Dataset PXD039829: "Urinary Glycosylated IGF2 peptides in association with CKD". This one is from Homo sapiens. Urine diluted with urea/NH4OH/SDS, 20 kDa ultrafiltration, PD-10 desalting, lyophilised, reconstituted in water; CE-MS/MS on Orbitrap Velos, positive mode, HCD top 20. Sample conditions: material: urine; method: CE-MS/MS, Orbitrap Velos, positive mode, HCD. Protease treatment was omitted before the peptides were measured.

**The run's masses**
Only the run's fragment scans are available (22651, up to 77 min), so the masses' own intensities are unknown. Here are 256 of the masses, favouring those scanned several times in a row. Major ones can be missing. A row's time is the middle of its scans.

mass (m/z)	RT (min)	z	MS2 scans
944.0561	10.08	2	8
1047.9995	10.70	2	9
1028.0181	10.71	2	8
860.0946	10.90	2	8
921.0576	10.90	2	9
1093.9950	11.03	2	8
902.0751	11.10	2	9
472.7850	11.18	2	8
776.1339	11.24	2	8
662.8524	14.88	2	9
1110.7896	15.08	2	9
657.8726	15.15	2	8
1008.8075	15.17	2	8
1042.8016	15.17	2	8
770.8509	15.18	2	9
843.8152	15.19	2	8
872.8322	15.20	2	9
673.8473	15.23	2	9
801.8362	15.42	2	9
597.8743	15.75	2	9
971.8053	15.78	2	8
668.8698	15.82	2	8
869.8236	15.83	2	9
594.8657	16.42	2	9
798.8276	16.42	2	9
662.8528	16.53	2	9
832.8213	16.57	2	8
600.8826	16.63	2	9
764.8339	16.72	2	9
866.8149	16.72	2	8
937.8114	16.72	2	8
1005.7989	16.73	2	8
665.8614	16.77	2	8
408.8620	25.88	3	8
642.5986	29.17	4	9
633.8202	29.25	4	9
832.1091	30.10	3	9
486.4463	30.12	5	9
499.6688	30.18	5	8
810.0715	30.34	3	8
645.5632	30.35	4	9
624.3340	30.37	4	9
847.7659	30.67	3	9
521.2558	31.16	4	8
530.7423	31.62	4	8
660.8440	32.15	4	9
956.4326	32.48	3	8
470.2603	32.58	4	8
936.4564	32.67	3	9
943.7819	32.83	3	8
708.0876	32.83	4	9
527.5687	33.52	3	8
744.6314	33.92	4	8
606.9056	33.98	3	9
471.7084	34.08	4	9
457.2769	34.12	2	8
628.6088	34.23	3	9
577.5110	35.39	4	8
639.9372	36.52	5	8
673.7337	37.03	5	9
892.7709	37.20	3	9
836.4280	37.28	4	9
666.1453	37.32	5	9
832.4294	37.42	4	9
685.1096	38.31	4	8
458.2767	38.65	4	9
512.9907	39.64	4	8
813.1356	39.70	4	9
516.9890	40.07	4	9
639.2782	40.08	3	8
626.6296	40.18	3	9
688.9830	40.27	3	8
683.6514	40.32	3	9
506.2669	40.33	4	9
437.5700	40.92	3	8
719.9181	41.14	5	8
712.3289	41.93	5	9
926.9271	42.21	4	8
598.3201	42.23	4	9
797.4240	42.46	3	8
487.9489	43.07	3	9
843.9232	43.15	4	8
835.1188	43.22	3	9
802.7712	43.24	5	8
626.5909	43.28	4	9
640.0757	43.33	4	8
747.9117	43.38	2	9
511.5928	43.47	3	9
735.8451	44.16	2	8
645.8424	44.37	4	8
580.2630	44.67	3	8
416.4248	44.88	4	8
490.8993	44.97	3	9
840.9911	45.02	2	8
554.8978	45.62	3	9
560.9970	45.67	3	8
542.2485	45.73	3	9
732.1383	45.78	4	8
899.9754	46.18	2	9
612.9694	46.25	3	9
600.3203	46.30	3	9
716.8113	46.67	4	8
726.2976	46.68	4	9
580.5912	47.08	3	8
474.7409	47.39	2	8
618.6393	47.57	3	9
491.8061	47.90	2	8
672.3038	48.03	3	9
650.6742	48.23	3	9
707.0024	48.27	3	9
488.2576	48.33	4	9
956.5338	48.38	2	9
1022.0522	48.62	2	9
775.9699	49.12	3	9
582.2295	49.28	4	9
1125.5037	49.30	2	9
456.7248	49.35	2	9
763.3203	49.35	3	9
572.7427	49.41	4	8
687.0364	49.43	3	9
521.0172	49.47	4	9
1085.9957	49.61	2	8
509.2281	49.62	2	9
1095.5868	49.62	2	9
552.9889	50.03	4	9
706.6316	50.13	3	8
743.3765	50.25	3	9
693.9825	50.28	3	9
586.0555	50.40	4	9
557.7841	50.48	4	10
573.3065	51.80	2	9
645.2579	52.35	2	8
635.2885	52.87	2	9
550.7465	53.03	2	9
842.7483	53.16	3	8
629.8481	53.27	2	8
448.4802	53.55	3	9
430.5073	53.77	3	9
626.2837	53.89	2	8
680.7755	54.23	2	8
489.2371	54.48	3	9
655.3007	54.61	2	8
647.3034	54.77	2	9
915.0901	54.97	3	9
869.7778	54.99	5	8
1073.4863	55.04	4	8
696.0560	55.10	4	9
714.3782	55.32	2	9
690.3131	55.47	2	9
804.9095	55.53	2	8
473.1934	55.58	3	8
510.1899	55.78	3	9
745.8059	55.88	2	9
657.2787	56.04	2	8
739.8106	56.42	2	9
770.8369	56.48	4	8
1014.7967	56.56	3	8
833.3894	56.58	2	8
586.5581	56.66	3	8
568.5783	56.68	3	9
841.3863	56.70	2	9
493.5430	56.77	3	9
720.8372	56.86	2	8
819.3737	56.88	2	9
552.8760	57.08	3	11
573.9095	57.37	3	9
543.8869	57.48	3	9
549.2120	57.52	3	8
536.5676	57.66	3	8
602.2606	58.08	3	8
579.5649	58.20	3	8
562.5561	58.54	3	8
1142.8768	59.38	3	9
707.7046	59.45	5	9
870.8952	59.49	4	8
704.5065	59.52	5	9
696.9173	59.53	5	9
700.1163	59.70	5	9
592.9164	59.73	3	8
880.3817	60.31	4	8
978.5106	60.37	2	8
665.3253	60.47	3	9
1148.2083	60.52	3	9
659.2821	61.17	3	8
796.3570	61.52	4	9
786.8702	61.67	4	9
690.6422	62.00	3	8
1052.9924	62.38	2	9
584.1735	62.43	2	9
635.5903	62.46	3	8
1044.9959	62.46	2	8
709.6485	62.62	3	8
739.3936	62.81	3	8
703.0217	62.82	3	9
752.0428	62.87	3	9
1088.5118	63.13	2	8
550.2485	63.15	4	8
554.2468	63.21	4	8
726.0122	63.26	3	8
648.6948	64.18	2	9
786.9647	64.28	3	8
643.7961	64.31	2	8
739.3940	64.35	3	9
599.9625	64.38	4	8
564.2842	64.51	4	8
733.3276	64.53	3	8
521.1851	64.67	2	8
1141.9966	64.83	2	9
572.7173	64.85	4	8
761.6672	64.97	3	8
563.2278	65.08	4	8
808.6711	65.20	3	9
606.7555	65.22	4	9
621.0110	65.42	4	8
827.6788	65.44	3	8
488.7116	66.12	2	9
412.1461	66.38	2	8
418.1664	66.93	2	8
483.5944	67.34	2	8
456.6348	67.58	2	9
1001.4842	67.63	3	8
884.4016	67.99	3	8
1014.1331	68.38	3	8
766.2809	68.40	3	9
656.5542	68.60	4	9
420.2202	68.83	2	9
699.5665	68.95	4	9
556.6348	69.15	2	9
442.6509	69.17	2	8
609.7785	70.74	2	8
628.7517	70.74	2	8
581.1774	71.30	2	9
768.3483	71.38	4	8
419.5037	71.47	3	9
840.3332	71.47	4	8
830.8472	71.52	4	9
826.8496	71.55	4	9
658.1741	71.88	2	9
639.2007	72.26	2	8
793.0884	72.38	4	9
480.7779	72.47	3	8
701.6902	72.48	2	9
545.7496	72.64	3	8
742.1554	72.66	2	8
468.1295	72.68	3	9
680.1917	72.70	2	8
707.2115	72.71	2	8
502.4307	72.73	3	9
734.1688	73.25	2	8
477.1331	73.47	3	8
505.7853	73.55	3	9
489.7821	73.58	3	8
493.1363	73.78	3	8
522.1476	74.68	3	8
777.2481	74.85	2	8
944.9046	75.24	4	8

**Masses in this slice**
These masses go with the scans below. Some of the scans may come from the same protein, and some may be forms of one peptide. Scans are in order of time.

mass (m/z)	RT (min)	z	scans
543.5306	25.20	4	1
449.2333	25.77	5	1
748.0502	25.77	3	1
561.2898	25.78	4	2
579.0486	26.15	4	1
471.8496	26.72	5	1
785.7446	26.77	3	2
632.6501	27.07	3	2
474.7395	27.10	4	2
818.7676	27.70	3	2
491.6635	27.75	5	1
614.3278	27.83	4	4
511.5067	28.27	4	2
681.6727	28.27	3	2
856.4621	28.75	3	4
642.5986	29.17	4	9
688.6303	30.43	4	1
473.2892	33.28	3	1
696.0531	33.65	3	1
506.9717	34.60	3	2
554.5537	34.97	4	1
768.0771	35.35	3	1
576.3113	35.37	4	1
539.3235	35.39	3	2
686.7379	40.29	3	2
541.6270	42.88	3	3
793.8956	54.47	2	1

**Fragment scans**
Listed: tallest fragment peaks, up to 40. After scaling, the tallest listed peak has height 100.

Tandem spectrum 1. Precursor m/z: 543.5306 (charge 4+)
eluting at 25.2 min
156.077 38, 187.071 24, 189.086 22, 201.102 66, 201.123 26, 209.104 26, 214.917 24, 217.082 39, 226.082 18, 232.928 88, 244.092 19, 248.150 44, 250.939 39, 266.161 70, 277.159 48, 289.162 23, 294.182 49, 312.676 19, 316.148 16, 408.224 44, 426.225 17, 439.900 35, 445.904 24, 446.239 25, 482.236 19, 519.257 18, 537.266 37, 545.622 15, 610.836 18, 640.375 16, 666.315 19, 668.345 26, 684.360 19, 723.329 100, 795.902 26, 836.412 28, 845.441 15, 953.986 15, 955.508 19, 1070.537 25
Candidate peptides:
1. HKSEVAHRFKDLGEENFK	99%
Identified fragments: 187.071 [internal-GE] | 189.086 [internal-SE-CO] | 209.104 [internal-AH] | 217.082 [internal-SE] | 226.082 [internal-EN-H2O] | 244.092 [internal-EN] | 248.150 [b2-H2O+] | 266.161 [b2+] | 277.159 [y2-NH3+] | 294.182 [y2+] | 316.148 [internal-SEV] | 408.224 [y3+] | 445.904 [b11+++] | 446.239 [b11+++ isotope] | 482.236 [b4+] | 519.257 [y4-H2O+] | 537.266 [y4+] | 545.622 [b14+++] | 610.836 [b10++] | 666.315 [y5+] | 668.345 [b11++] | 723.329 [y6+] | 795.902 [y13++] | 836.412 [y7+] | 845.441 [y14++]

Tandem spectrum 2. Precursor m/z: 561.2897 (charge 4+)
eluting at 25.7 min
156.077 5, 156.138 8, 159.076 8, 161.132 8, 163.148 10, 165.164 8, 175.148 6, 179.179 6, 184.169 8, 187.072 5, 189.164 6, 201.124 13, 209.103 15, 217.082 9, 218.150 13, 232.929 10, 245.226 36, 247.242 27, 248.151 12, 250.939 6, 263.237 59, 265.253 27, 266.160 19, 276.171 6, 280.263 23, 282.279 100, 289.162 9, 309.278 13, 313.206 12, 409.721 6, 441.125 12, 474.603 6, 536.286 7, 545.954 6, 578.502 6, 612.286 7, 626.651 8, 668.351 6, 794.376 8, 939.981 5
Against scan 1, the neutral mass is about 71.04 Da heavier. The peaks in common include that scan's b2+ and b11++. Moved by the same mass: scan 1's y6+ to 794.376 (y7+ here).
Candidate peptides:
1. HKSEVAHRFKDLGEENFKA	90%
Identified fragments: 201.124 [y2-NH3+] | 218.150 [y2+] | 248.151 [b2-H2O+] | 266.160 [b2+] | 626.651 [b16+++] | 668.351 [b11++] | 794.376 [y7+]

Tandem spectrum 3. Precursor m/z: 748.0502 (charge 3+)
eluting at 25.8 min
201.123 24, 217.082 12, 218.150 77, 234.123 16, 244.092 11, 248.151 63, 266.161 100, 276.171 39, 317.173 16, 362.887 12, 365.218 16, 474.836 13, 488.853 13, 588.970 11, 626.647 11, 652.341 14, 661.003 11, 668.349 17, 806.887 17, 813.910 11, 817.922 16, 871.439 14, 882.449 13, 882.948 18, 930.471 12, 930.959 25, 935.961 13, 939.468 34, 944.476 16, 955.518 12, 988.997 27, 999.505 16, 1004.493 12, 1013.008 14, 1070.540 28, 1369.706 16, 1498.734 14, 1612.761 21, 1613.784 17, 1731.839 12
Same neutral mass as scan 2, at another charge and at about the same time. Shared peaks include that scan's b2+, b11++ and y2+.
Candidate peptides:
1. HKSEVAHRFKDLGEENFKA	90%
Identified fragments: 201.123 [y2-NH3+] | 217.082 [internal-SE] | 218.150 [y2+] | 244.092 [internal-EN] | 248.151 [b2-H2O+] | 266.161 [b2+] | 276.171 [internal-FK] | 365.218 [y3+] | 652.341 [b6+] | 668.349 [b11++] | 817.922 [b14++] | 882.449 [b15++] | 882.948 [b15++ isotope] | 930.471 [b16-H2O++] | 930.959 [b16-NH3++] | 939.468 [b16++] | 988.997 [y17++] | 1004.493 [b17-NH3++] | 1013.008 [b17++]

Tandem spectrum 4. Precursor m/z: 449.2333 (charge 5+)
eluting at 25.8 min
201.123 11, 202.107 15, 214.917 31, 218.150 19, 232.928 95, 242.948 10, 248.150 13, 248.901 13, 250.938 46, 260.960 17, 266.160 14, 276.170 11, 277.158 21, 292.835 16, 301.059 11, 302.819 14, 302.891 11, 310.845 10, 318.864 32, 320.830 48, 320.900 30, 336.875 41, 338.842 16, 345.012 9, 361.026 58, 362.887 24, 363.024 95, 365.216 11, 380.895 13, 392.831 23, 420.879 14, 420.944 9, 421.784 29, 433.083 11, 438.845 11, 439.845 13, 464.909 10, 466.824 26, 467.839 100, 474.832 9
Same neutral mass as scan 3, in a different charge state and at about the same time. Shared peaks include scan 3's b2+, y2+ and y3+.
Candidate peptides:
1. HKSEVAHRFKDLGEENFKA	60%
Identified fragments: 201.123 [y2-NH3+] | 218.150 [y2+] | 248.150 [b2-H2O+] | 266.160 [b2+] | 365.216 [y3+]

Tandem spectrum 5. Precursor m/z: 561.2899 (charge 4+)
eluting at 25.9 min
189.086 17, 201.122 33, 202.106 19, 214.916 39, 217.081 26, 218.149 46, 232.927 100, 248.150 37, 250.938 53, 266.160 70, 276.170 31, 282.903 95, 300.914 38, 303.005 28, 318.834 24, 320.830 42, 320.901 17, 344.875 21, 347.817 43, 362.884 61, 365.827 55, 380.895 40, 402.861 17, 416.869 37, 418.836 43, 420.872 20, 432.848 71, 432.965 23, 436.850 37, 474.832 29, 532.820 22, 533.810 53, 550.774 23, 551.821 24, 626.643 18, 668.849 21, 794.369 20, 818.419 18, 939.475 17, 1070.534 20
Same precursor as scan 2 and at about the same time. Recurring here: scan 2's b2+, b16+++, y2+ and y7+.
Candidate peptides:
1. HKSEVAHRFKDLGEENFKA	60%
Identified fragments: 201.122 [y2-NH3+] | 218.149 [y2+] | 248.150 [b2-H2O+] | 266.160 [b2+] | 626.643 [b16+++] | 794.369 [y7+] | 939.475 [b16++]

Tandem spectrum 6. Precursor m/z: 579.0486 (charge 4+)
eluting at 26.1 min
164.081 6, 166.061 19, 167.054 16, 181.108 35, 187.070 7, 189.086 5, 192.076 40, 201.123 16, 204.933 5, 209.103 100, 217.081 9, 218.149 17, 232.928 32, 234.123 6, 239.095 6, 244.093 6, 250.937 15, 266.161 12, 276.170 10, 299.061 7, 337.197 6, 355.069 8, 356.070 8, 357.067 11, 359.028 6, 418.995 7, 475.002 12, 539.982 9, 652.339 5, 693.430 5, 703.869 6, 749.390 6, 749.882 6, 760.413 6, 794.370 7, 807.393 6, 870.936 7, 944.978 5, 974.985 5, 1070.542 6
Relative to scan 2, the neutral mass is about 71.04 Da heavier. Recurring here: scan 2's y2+ and y7+. Moved by the same mass, divided by the ion's charge: scan 2's b2+ to 337.197 (b3+ here), b11++ to 703.869 (b12++ here).
Candidate peptides:
1. AHKSEVAHRFKDLGEENFKA	90%
Identified fragments: 181.108 [a2+] | 187.070 [internal-GE] | 189.086 [internal-SE-CO] | 201.123 [y2-NH3+] | 209.103 [b2+] | 217.081 [internal-SE] | 218.149 [y2+] | 244.093 [internal-EN] | 266.161 [internal-HK] | 276.170 [internal-FK] | 337.197 [b3+] | 652.339 [b6+] | 703.869 [b12++] | 760.413 [b13++] | 794.370 [y7+] | 974.985 [b17++]

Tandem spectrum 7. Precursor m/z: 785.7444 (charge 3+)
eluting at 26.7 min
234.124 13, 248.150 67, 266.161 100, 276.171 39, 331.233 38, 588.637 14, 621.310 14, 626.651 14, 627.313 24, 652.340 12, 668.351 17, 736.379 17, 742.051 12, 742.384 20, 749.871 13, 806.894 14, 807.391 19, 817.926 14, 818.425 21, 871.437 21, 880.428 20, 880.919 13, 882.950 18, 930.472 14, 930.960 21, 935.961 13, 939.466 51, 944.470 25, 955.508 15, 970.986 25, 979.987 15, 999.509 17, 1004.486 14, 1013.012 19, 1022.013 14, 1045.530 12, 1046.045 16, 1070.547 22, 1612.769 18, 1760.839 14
Compared with scan 2, the neutral mass is about 113.08 Da heavier. Shared peaks include scan 2's b2+ and b11++. Shifted by that mass: that scan's y2+ to 331.233 (y3+ here).
Candidate peptides:
1. HKSEVAHRFKDLGEENFKAL	90%
Identified fragments: 248.150 [b2-H2O+] | 266.161 [b2+] | 276.171 [internal-FK] | 331.233 [y3+] | 652.340 [b6+] | 668.351 [b11++] | 817.926 [b14++] | 818.425 [b14++ isotope] | 930.472 [b16-H2O++] | 930.960 [b16-NH3++] | 939.466 [b16++] | 1004.486 [b17-NH3++] | 1013.012 [b17++] | 1045.530 [y18++]

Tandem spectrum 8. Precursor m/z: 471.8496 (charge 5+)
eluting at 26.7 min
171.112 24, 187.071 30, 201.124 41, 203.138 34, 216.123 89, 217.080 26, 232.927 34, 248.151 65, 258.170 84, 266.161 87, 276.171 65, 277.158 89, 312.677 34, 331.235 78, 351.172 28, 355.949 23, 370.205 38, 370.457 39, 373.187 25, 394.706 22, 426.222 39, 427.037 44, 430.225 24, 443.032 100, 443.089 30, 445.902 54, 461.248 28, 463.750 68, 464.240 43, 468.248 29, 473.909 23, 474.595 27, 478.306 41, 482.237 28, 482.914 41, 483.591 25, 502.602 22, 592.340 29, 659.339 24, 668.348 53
The same neutral mass as scan 7, at another charge and at about the same time. Recurring here: scan 7's b2+, b11++ and y3+.
Candidate peptides:
1. HKSEVAHRFKDLGEENFKAL	90%
Identified fragments: 203.138 [y2+] | 248.151 [b2-H2O+] | 266.161 [b2+] | 331.235 [y3+] | 445.902 [b11+++] | 461.248 [internal-NFKA] | 464.240 [b8-H2O++] | 468.248 [prec-H2O^5] | 478.306 [y4+] | 482.237 [b4+] | 483.591 [b12+++] | 502.602 [b13+++] | 592.340 [y5+] | 659.339 [b11-H2O++] | 668.348 [b11++]

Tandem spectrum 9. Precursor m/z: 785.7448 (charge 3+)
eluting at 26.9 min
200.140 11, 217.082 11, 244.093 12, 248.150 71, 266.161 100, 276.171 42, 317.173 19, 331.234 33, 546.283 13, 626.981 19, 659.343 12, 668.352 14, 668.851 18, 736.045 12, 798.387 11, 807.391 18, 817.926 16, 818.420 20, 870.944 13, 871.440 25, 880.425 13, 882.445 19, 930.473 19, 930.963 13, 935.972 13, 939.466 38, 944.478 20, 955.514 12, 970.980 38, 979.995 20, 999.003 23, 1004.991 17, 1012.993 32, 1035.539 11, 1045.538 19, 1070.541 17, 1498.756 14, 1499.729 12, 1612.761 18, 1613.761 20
The same neutral mass as scan 8, in a different charge state and at about the same time. Recurring here: that scan's b2+, b11++ and y3+.
Candidate peptides:
1. HKSEVAHRFKDLGEENFKAL	90%
Identified fragments: 200.140 [internal-KA] | 217.082 [internal-SE] | 244.093 [internal-EN] | 248.150 [b2-H2O+] | 266.161 [b2+] | 276.171 [internal-FK] | 331.234 [y3+] | 659.343 [b11-H2O++] | 668.352 [b11++] | 668.851 [b11++ isotope] | 817.926 [b14++] | 882.445 [b15++] | 939.466 [b16++] | 1012.993 [b17++] | 1045.538 [y18++]

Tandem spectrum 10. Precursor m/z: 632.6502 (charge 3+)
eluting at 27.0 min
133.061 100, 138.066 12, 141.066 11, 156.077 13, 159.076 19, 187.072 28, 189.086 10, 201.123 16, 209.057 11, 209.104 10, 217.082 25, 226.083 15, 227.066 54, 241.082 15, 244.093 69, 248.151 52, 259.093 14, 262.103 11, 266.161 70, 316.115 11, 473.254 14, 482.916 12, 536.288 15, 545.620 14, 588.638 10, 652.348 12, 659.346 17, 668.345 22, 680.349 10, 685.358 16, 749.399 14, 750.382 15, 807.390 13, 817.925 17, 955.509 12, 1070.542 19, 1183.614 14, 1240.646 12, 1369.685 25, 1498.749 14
Relative to scan 1, the neutral mass is about 275.16 Da lighter. Shared peaks include that scan's b2+ and b11++. Moved by the same mass, divided by the ion's charge: that scan's b10++ to 473.254 (b8++ here), y3+ to 133.061 (y1+ here), y4+ to 262.103 (y2+ here).
Candidate peptides:
1. HKSEVAHRFKDLGEEN	90%
Identified fragments: 133.061 [y1+] | 159.076 [internal-GE-CO] | 187.072 [internal-GE] | 189.086 [internal-SE-CO] | 209.104 [internal-AH] | 217.082 [internal-SE] | 241.082 [internal-EE-H2O] | 244.093 [y2-H2O+] | 248.151 [b2-H2O+] | 259.093 [internal-EE] | 262.103 [y2+] | 266.161 [b2+] | 316.115 [internal-GEE] | 473.254 [b8++] | 652.348 [b6+] | 659.346 [b11-H2O++] | 668.345 [b11++] | 817.925 [b14++]

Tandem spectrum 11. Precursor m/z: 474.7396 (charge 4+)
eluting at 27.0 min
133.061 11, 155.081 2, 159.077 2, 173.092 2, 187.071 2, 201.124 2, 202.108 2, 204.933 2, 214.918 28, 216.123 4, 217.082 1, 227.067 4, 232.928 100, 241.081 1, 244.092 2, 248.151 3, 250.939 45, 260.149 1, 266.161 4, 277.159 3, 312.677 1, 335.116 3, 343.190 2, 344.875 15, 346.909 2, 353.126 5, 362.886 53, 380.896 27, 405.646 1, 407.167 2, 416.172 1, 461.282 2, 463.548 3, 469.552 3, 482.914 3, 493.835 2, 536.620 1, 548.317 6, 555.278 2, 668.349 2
The same neutral mass as scan 10, at another charge and at about the same time. The peaks in common include scan 10's b2+, b11++ and y1+.
Candidate peptides:
1. HKSEVAHRFKDLGEEN	60%
Identified fragments: 133.061 [y1+] | 244.092 [y2-H2O+] | 248.151 [b2-H2O+] | 266.161 [b2+] | 668.349 [b11++]

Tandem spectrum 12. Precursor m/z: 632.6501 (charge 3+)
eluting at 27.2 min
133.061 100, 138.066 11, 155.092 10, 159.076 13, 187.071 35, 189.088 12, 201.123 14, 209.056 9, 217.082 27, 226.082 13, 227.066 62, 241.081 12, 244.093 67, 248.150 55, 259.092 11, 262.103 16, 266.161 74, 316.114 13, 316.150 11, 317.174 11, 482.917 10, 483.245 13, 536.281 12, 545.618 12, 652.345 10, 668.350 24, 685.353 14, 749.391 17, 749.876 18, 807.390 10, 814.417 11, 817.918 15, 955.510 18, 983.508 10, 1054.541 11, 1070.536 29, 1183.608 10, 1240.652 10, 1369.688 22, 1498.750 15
The same precursor as scan 10 and at about the same time. Recurring here: scan 10's b2+, b6+, b11++, b14++, y1+ and y2+.
Candidate peptides:
1. HKSEVAHRFKDLGEEN	90%
Identified fragments: 133.061 [y1+] | 159.076 [internal-GE-CO] | 187.071 [internal-GE] | 189.088 [internal-SE-CO] | 217.082 [internal-SE] | 241.081 [internal-EE-H2O] | 244.093 [y2-H2O+] | 248.150 [b2-H2O+] | 259.092 [internal-EE] | 262.103 [y2+] | 266.161 [b2+] | 316.114 [internal-GEE] | 316.150 [internal-SEV] | 652.345 [b6+] | 668.350 [b11++] | 817.918 [b14++]

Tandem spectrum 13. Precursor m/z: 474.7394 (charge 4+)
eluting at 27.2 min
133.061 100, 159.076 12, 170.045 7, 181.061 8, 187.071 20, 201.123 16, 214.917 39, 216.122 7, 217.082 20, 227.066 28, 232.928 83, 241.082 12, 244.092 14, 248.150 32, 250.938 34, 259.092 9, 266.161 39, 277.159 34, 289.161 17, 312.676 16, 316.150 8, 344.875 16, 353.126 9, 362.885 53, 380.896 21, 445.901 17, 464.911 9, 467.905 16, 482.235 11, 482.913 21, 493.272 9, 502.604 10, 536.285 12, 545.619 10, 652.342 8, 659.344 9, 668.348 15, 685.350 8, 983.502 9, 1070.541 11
The same neutral mass as scan 12, at another charge and at about the same time. The peaks in common include scan 12's b2+, b6+, b11++ and y1+.
Candidate peptides:
1. HKSEVAHRFKDLGEEN	90%
Identified fragments: 133.061 [y1+] | 244.092 [y2-H2O+] | 248.150 [b2-H2O+] | 266.161 [b2+] | 316.150 [internal-SEV] | 445.901 [b11+++] | 482.235 [b4+] | 502.604 [b13+++] | 545.619 [b14+++] | 652.342 [b6+] | 659.344 [b11-H2O++] | 668.348 [b11++]

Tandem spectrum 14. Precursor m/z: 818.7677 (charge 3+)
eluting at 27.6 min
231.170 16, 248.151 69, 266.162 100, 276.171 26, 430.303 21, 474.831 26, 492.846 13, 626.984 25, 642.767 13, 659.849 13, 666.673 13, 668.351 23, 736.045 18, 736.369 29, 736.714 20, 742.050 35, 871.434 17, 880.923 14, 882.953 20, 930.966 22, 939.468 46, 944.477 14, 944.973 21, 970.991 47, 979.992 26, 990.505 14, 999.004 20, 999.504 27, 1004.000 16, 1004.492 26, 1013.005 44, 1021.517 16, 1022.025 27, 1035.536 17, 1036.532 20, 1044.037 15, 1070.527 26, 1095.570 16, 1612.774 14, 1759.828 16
Compared with scan 9, this peptide measures about 99.07 Da heavier. The peaks in common include that scan's b2+, b11++, b16++ and b17++. Shifted by that mass: scan 9's y3+ to 430.303 (y4+ here).
Candidate peptides:
1. HKSEVAHRFKDLGEENFKALV	90%
Identified fragments: 231.170 [y2+] | 248.151 [b2-H2O+] | 266.162 [b2+] | 430.303 [y4+] | 668.351 [b11++] | 939.468 [b16++] | 1004.000 [b17-H2O++] | 1004.492 [b17-NH3++] | 1013.005 [b17++]

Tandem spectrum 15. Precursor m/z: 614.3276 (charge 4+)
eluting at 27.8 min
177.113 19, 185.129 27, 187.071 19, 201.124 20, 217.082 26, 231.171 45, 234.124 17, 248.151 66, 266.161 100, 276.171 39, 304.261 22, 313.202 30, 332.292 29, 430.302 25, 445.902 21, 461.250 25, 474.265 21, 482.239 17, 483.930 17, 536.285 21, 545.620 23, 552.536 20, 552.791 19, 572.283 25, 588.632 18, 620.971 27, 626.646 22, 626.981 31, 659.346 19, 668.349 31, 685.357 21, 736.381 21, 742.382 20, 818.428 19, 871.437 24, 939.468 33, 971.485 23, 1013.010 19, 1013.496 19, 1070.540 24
Same neutral mass as scan 14, at another charge and at about the same time. The peaks in common include that scan's b2+, b11++, b16++, b17++, y2+ and y4+.
Candidate peptides:
1. HKSEVAHRFKDLGEENFKALV	90%
Identified fragments: 185.129 [internal-AL] | 187.071 [internal-GE] | 217.082 [internal-SE] | 231.171 [y2+] | 248.151 [b2-H2O+] | 266.161 [b2+] | 276.171 [internal-FK] | 430.302 [y4+] | 445.902 [b11+++] | 461.250 [internal-NFKA] | 482.239 [b4+] | 545.620 [b14+++] | 588.632 [b15+++] | 626.646 [b16+++] | 626.981 [b16+++ isotope] | 659.346 [b11-H2O++] | 668.349 [b11++] | 939.468 [b16++] | 1013.010 [b17++]

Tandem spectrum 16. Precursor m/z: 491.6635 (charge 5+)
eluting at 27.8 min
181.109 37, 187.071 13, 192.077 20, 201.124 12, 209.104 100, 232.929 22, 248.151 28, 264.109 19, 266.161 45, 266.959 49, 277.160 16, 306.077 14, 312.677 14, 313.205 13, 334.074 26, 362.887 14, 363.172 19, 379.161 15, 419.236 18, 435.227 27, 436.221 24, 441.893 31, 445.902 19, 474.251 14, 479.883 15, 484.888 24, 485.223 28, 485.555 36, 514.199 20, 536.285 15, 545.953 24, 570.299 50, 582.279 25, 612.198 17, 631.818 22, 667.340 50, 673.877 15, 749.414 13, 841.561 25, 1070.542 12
Candidate peptides:
1. HKSEVAHRFKDLGEENFKALV	60%
Identified fragments: 248.151 [b2-H2O+] | 266.161 [b2+] | 445.902 [b11+++]

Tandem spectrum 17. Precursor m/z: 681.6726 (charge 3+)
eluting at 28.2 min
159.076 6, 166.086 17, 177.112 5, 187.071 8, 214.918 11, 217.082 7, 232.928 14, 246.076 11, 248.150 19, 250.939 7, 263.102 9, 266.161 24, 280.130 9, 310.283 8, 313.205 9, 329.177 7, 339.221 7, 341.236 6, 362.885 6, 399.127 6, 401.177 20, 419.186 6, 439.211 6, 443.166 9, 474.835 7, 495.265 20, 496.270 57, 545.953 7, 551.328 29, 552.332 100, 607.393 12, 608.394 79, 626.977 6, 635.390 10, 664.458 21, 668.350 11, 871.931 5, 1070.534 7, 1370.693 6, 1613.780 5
Compared with scan 1, the neutral mass is about 128.10 Da lighter. Recurring here: that scan's b2+ and b11++. Shifted by that mass: scan 1's y2+ to 166.086 (y1+ here), y3+ to 280.130 (y2+ here).
Candidate peptides:
1. HKSEVAHRFKDLGEENF	90%
Identified fragments: 166.086 [y1+] | 248.150 [b2-H2O+] | 263.102 [y2-NH3+] | 266.161 [b2+] | 280.130 [y2+] | 668.350 [b11++]

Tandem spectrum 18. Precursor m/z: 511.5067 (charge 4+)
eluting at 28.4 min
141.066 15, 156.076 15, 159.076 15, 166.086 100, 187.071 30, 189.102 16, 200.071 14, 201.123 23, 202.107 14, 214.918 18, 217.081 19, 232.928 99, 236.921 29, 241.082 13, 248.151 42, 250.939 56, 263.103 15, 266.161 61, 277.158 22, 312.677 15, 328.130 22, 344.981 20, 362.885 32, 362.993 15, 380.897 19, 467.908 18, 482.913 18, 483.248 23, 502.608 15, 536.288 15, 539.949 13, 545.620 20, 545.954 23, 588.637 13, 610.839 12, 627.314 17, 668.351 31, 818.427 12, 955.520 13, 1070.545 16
The same neutral mass as scan 17, at another charge and at about the same time. The peaks in common include that scan's b2+, b11++ and y1+.
Candidate peptides:
1. HKSEVAHRFKDLGEENF	90%
Identified fragments: 166.086 [y1+] | 248.151 [b2-H2O+] | 263.103 [y2-NH3+] | 266.161 [b2+] | 502.608 [b13+++] | 545.620 [b14+++] | 545.954 [b14+++ isotope] | 588.637 [b15+++] | 610.839 [b10++] | 668.351 [b11++]

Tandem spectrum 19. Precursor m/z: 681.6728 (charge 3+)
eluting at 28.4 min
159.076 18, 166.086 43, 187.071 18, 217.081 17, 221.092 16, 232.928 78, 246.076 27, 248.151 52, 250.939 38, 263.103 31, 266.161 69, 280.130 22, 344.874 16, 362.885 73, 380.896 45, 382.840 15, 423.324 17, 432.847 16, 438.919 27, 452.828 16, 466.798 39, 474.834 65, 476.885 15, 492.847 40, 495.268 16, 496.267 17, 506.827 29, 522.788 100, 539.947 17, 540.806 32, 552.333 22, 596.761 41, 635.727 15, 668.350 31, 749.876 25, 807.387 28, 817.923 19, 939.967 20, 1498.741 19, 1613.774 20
Same precursor as scan 17 and at about the same time. Shared peaks include that scan's b2+, b11++, y1+ and y2+.
Candidate peptides:
1. HKSEVAHRFKDLGEENF	90%
Identified fragments: 166.086 [y1+] | 248.151 [b2-H2O+] | 263.103 [y2-NH3+] | 266.161 [b2+] | 280.130 [y2+] | 668.350 [b11++] | 817.923 [b14++]

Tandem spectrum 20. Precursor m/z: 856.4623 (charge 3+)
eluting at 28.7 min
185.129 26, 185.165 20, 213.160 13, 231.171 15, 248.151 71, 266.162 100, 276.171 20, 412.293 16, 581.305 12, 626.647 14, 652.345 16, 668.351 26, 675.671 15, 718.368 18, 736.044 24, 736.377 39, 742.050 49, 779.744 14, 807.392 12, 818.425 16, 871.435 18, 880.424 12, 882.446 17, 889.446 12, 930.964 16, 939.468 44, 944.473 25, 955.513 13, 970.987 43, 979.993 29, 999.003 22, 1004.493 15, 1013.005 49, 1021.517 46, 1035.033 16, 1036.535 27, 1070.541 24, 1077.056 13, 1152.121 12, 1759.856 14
Against scan 15, the neutral mass is about 113.08 Da heavier. Shared peaks include scan 15's b2+, b11++, b16++ and b17++.
Candidate peptides:
1. HKSEVAHRFKDLGEENFKALVL	90%
Identified fragments: 213.160 [y2-H2O+] | 231.171 [y2+] | 248.151 [b2-H2O+] | 266.162 [b2+] | 412.293 [internal-KALV] | 581.305 [b5+] | 652.345 [b6+] | 668.351 [b11++] | 882.446 [b15++] | 930.964 [b16-NH3++] | 939.468 [b16++] | 1004.493 [b17-NH3++] | 1013.005 [b17++] | 1077.056 [b18++]

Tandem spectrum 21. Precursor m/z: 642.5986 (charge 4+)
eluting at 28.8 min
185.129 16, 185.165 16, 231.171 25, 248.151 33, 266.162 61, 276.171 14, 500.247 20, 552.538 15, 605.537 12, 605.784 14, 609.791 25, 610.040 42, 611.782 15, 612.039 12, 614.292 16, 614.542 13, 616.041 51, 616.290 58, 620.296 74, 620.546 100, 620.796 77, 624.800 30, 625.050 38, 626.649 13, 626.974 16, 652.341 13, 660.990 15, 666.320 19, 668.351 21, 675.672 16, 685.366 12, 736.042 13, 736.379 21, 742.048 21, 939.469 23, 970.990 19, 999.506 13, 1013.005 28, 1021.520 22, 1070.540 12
The same neutral mass as scan 20, at another charge and at about the same time. The peaks in common include scan 20's b2+, b6+, b11++, b16++, b17++ and y2+.
Candidate peptides:
1. HKSEVAHRFKDLGEENFKALVL	90%
Identified fragments: 231.171 [y2+] | 248.151 [b2-H2O+] | 266.162 [b2+] | 626.649 [b16+++] | 652.341 [b6+] | 668.351 [b11++] | 675.672 [b17+++] | 742.048 [b19+++] | 939.469 [b16++] | 1013.005 [b17++]

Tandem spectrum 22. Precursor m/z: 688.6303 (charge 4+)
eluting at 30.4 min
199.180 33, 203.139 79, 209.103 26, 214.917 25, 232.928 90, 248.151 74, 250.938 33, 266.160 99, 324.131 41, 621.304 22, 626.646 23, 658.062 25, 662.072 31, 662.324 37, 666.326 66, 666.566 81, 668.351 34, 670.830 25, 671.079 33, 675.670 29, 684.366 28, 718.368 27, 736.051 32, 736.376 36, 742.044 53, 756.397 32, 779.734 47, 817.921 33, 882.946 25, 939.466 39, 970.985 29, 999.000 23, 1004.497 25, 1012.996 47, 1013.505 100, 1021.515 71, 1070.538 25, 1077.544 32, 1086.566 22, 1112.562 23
Compared with scan 21, this peptide measures about 184.13 Da heavier. The peaks in common include that scan's b2+, b11++, b16++, b16+++, b17++, b17+++ and b19+++.
Candidate peptides:
1. HKSEVAHRFKDLGEENFKALVLIA	90%
Identified fragments: 203.139 [y2+] | 248.151 [b2-H2O+] | 266.160 [b2+] | 626.646 [b16+++] | 668.351 [b11++] | 675.670 [b17+++] | 684.366 [prec-NH3++++] | 718.368 [b18+++] | 742.044 [b19+++] | 779.734 [b20+++] | 817.921 [b14++] | 939.466 [b16++] | 1004.497 [b17-NH3++] | 1012.996 [b17++] | 1013.505 [b17++ isotope] | 1112.562 [b19++]

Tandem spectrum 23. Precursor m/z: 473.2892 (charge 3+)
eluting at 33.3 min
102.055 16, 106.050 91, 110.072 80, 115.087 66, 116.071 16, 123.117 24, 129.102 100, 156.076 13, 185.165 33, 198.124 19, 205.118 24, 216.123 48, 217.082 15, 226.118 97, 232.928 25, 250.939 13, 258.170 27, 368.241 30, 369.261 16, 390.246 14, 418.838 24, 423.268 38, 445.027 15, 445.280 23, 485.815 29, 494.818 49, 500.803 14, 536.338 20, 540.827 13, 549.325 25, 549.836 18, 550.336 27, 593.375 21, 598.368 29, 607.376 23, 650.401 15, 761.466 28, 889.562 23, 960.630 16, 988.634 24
Candidate peptides:
1. LVRYTKKVPQVS	99%
Identified fragments: 106.050 [y1+] | 185.165 [a2+] | 205.118 [y2+] | 369.261 [b3+] | 445.280 [b7++] | 485.815 [b8-H2O++] | 494.818 [b8++] | 598.368 [b10-H2O++] | 607.376 [b10++] | 761.466 [b6+] | 889.562 [b7+] | 960.630 [a8+] | 988.634 [b8+]

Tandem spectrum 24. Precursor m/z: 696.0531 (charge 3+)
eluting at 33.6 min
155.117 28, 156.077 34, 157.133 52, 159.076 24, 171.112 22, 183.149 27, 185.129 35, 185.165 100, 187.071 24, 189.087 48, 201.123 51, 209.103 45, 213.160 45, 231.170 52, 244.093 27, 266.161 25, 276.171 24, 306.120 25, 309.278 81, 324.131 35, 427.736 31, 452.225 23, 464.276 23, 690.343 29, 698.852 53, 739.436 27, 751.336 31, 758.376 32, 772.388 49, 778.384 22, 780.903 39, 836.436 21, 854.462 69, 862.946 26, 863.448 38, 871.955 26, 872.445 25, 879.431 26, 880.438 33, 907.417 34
Relative to scan 20, this peptide measures about 481.23 Da lighter. Recurring here: that scan's y2+. Moved by the same mass, divided by the ion's charge: that scan's b6+ to 171.112 (b2+ here), b11++ to 427.736 (b7++ here), b16++ to 698.852 (b12++ here), b17++ to 772.388 (b13++ here), b18++ to 836.436 (b14++ here).
Candidate peptides:
1. VAHRFKDLGEENFKALVL	99%
Identified fragments: 171.112 [b2+] | 213.160 [y2-H2O+] | 231.170 [y2+] | 427.736 [b7++] | 464.276 [b4+] | 690.343 [b12-NH3++] | 698.852 [b12++] | 739.436 [b6+] | 772.388 [b13++] | 836.436 [b14++] | 854.462 [b7+] | 862.946 [b15-H2O++] | 863.448 [b15-NH3++] | 871.955 [b15++]

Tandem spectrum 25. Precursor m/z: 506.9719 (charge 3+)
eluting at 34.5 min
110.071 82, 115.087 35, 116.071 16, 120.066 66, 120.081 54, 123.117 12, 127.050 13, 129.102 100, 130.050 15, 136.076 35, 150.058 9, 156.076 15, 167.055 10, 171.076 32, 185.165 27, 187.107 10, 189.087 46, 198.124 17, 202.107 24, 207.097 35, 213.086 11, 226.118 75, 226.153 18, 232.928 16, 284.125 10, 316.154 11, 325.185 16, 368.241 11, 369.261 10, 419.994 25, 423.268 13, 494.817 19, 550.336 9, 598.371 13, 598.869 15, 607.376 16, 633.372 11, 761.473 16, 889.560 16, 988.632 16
Against scan 23, this peptide measures about 101.05 Da heavier. The peaks in common include scan 23's b3+, b6+, b7+, b8+, b8++ and b10++. Shifted by that mass: that scan's y1+ to 207.097 (y2+ here).
Candidate peptides:
1. LVRYTKKVPQVST	99%
Identified fragments: 120.066 [y1+] | 136.076 [imm(Y)] | 185.165 [a2+] | 189.087 [y2-H2O+] | 207.097 [y2+] | 325.185 [internal-VPQ] | 369.261 [b3+] | 494.817 [b8++] | 598.371 [b10-H2O++] | 598.869 [b10-NH3++] | 607.376 [b10++] | 633.372 [b5+] | 761.473 [b6+] | 889.560 [b7+] | 988.632 [b8+]

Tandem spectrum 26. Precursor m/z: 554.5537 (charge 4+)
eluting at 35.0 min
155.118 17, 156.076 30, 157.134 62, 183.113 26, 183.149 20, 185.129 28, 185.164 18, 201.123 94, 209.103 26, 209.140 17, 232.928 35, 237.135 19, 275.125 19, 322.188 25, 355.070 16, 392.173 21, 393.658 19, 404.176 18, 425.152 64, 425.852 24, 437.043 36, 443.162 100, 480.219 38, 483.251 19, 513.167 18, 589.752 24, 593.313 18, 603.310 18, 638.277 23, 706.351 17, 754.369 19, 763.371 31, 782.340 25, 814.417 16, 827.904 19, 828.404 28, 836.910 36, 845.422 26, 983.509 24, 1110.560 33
Compared with scan 24, the neutral mass is about 129.05 Da heavier. Shifted by that mass, divided by the ion's charge: scan 24's b4+ to 593.313 (b5+ here), b7+ to 983.509 (b8+ here), b12++ to 763.371 (b13++ here), b13++ to 836.910 (b14++ here).
Candidate peptides:
1. EVAHRFKDLGEENFKALVL	90%
Identified fragments: 201.123 [a2+] | 483.251 [b8-H2O++] | 593.313 [b5+] | 706.351 [b12++] | 754.369 [b13-H2O++] | 763.371 [b13++] | 827.904 [b14-H2O++] | 828.404 [b14-H2O++ isotope] | 836.910 [b14++] | 983.509 [b8+]

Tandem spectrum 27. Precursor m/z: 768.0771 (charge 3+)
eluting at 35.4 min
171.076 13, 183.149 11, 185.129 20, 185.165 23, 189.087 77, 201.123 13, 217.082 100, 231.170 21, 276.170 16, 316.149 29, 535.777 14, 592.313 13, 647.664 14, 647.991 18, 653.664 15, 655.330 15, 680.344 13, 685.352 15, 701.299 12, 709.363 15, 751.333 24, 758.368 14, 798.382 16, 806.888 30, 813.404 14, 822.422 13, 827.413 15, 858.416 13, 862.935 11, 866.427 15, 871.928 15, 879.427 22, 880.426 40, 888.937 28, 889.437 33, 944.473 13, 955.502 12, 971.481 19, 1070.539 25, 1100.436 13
Compared with scan 26, the neutral mass is about 87.02 Da heavier. Shifted by that mass, divided by the ion's charge: scan 26's b5+ to 680.344 (b6+ here), b8+ to 1070.539 (b9+ here), b13++ to 806.888 (b14++ here), b14++ to 880.426 (b15++ here).
Candidate peptides:
1. SEVAHRFKDLGEENFKALVL	99%
Identified fragments: 185.129 [internal-AL] | 189.087 [a2+] | 217.082 [b2+] | 231.170 [y2+] | 276.170 [internal-FK] | 316.149 [b3+] | 535.777 [b9++] | 592.313 [b10++] | 680.344 [b6+] | 685.352 [b12++] | 798.382 [b14-NH3++] | 806.888 [b14++] | 827.413 [b7+] | 880.426 [b15++] | 944.473 [b16++] | 955.502 [b8+] | 971.481 [b17-NH3++] | 1070.539 [b9+]

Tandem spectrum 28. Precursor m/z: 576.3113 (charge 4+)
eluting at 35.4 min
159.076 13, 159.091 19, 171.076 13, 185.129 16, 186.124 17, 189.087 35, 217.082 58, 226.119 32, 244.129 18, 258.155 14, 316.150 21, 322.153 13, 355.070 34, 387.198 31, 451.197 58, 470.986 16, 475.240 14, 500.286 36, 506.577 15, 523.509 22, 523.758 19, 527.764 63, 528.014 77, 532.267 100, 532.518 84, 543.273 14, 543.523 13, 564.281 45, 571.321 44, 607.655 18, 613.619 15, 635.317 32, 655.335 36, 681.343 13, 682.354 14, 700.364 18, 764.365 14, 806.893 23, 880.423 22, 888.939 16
Same neutral mass as scan 27, in a different charge state and at about the same time. Recurring here: that scan's b2+, b3+, b14++ and b15++.
Candidate peptides:
1. SEVAHRFKDLGEENFKALVL	60%
Identified fragments: 189.087 [a2+] | 217.082 [b2+] | 316.150 [b3+] | 806.893 [b14++] | 880.423 [b15++]

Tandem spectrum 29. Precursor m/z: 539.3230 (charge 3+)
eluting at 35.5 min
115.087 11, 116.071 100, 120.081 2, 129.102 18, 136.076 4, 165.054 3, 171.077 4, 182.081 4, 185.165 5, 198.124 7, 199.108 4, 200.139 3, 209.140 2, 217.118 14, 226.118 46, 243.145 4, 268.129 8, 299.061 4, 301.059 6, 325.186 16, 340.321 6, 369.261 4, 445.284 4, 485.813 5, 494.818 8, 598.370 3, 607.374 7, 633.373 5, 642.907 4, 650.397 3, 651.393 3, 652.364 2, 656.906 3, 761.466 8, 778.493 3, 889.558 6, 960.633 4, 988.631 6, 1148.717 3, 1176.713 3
Against scan 25, this peptide measures about 97.05 Da heavier. Shared peaks include that scan's b3+, b5+, b6+, b7+, b8+, b8++ and b10++. Shifted by that mass: scan 25's y1+ to 217.118 (y2+ here).
Candidate peptides:
1. LVRYTKKVPQVSTP	99%
Identified fragments: 116.071 [y1+] | 136.076 [imm(Y)] | 185.165 [a2+] | 198.124 [internal-PQ-CO] | 199.108 [y2-H2O+] | 217.118 [y2+] | 226.118 [internal-PQ] | 325.186 [internal-VPQ] | 369.261 [b3+] | 445.284 [b7++] | 485.813 [b8-H2O++] | 494.818 [b8++] | 598.370 [b10-H2O++] | 607.374 [b10++] | 633.373 [b5+] | 656.906 [b11++] | 761.466 [b6+] | 889.558 [b7+] | 960.633 [a8+] | 988.631 [b8+]

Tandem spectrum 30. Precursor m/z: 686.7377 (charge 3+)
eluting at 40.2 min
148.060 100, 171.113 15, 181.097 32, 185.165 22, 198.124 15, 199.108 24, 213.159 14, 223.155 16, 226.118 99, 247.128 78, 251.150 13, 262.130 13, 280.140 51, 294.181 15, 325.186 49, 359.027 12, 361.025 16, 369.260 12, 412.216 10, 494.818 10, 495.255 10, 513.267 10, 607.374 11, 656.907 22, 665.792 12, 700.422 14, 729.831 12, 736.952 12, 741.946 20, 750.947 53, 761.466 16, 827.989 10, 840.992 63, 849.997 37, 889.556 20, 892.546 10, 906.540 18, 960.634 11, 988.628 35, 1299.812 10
Against scan 29, this peptide measures about 442.24 Da heavier. Recurring here: scan 29's b3+, b6+, b7+, b8+, b8++, b10++ and b11++.
Candidate peptides:
1. LVRYTKKVPQVSTPTLVE	99%
Identified fragments: 148.060 [y1+] | 171.113 [internal-TP-CO] | 181.097 [internal-TP-H2O] | 185.165 [a2+] | 198.124 [internal-PQ-CO] | 199.108 [internal-TP] | 213.159 [b2+] | 226.118 [internal-PQ] | 247.128 [y2+] | 325.186 [internal-VPQ] | 369.260 [b3+] | 412.216 [internal-PQVS] | 494.818 [b8++] | 513.267 [internal-PQVST] | 607.374 [b10++] | 656.907 [b11++] | 700.422 [b12++] | 741.946 [b13-H2O++] | 750.947 [b13++] | 761.466 [b6+] | 840.992 [b15-H2O++] | 849.997 [b15++] | 889.556 [b7+] | 906.540 [b16++] | 960.634 [a8+] | 988.628 [b8+]

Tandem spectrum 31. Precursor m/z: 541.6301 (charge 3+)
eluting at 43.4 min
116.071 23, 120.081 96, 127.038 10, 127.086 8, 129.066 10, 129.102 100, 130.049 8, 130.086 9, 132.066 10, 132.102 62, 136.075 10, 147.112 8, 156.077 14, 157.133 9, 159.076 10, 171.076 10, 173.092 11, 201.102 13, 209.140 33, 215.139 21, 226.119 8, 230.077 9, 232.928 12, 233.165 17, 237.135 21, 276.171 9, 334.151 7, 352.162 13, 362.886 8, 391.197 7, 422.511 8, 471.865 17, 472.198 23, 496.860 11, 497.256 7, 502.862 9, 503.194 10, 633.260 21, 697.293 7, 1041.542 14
Candidate peptides:
1. FKDLGEENFKALVL	60%
Identified fragments: 120.081 [imm(F)] | 132.102 [y1+] | 276.171 [b2+] | 391.197 [b3+]

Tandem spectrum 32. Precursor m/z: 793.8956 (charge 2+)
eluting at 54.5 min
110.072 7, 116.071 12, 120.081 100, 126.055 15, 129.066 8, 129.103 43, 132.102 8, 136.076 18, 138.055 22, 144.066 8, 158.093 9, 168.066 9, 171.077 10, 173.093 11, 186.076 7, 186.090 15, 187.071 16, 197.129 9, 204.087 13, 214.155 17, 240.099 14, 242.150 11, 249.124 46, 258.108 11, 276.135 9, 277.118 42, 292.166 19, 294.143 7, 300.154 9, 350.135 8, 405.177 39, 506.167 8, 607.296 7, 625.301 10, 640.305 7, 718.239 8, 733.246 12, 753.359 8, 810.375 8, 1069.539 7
Candidate peptides:
1. FEQLGEYKFQNAL	90%
Identified fragments: 120.081 [imm(F)] | 132.102 [y1+] | 136.076 [imm(Y)] | 187.071 [internal-GE] | 214.155 [internal-QL-CO] | 240.099 [internal-EQ-H2O] | 242.150 [internal-QL] | 249.124 [a2+] | 258.108 [internal-EQ] | 276.135 [internal-FQ] | 277.118 [b2+] | 292.166 [internal-YK] | 300.154 [y3-NH3+] | 350.135 [internal-GEY] | 405.177 [b3+] | 1069.539 [y9+]

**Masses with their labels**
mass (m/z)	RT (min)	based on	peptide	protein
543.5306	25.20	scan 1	HKSEVAHRFKDLGEENFK	ALB
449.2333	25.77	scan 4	HKSEVAHRFKDLGEENFKA (uncertain)	ALB, if the peptide is right
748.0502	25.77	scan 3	HKSEVAHRFKDLGEENFKA	ALB
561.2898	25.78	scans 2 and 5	HKSEVAHRFKDLGEENFKA	ALB
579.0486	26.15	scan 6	AHKSEVAHRFKDLGEENFKA	ALB
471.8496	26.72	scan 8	HKSEVAHRFKDLGEENFKAL	ALB
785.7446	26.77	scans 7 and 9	HKSEVAHRFKDLGEENFKAL	ALB
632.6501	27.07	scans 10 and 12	HKSEVAHRFKDLGEEN	ALB
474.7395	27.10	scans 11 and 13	HKSEVAHRFKDLGEEN	ALB
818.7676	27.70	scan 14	HKSEVAHRFKDLGEENFKALV	ALB
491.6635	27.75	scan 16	HKSEVAHRFKDLGEENFKALV (uncertain)	ALB, if the peptide is right
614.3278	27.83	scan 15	HKSEVAHRFKDLGEENFKALV	ALB
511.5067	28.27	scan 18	HKSEVAHRFKDLGEENF	ALB
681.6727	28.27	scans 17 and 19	HKSEVAHRFKDLGEENF	ALB
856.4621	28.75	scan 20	HKSEVAHRFKDLGEENFKALVL	ALB
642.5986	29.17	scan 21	HKSEVAHRFKDLGEENFKALVL	ALB
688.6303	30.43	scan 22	HKSEVAHRFKDLGEENFKALVLIA	ALB
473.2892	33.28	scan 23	LVRYTKKVPQVS	ALB
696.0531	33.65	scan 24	VAHRFKDLGEENFKALVL	ALB
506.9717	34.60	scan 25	LVRYTKKVPQVST	ALB
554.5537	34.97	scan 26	EVAHRFKDLGEENFKALVL	ALB
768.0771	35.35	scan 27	SEVAHRFKDLGEENFKALVL	ALB
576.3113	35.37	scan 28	SEVAHRFKDLGEENFKALVL (uncertain)	ALB, if the peptide is right
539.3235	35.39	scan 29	LVRYTKKVPQVSTP	ALB
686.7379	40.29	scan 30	LVRYTKKVPQVSTPTLVE	ALB
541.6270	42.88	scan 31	FKDLGEENFKALVL (uncertain)	ALB, if the peptide is right
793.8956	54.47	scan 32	FEQLGEYKFQNAL	ALB

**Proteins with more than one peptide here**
- Scans 1, 2, 3, 6, 7, 8, 9, 10, 12, 13, 14, 15, 17, 18, 19, 20, 21, 22, 23, 24, 25, 26, 27, 29, 30 and 32: 17 peptides of Albumin (ALB, P02768). These scans cover residues 26-50 and 419-449 of its 609 residues. Scans 4, 5, 11, 16, 28 and 31 may belong here too.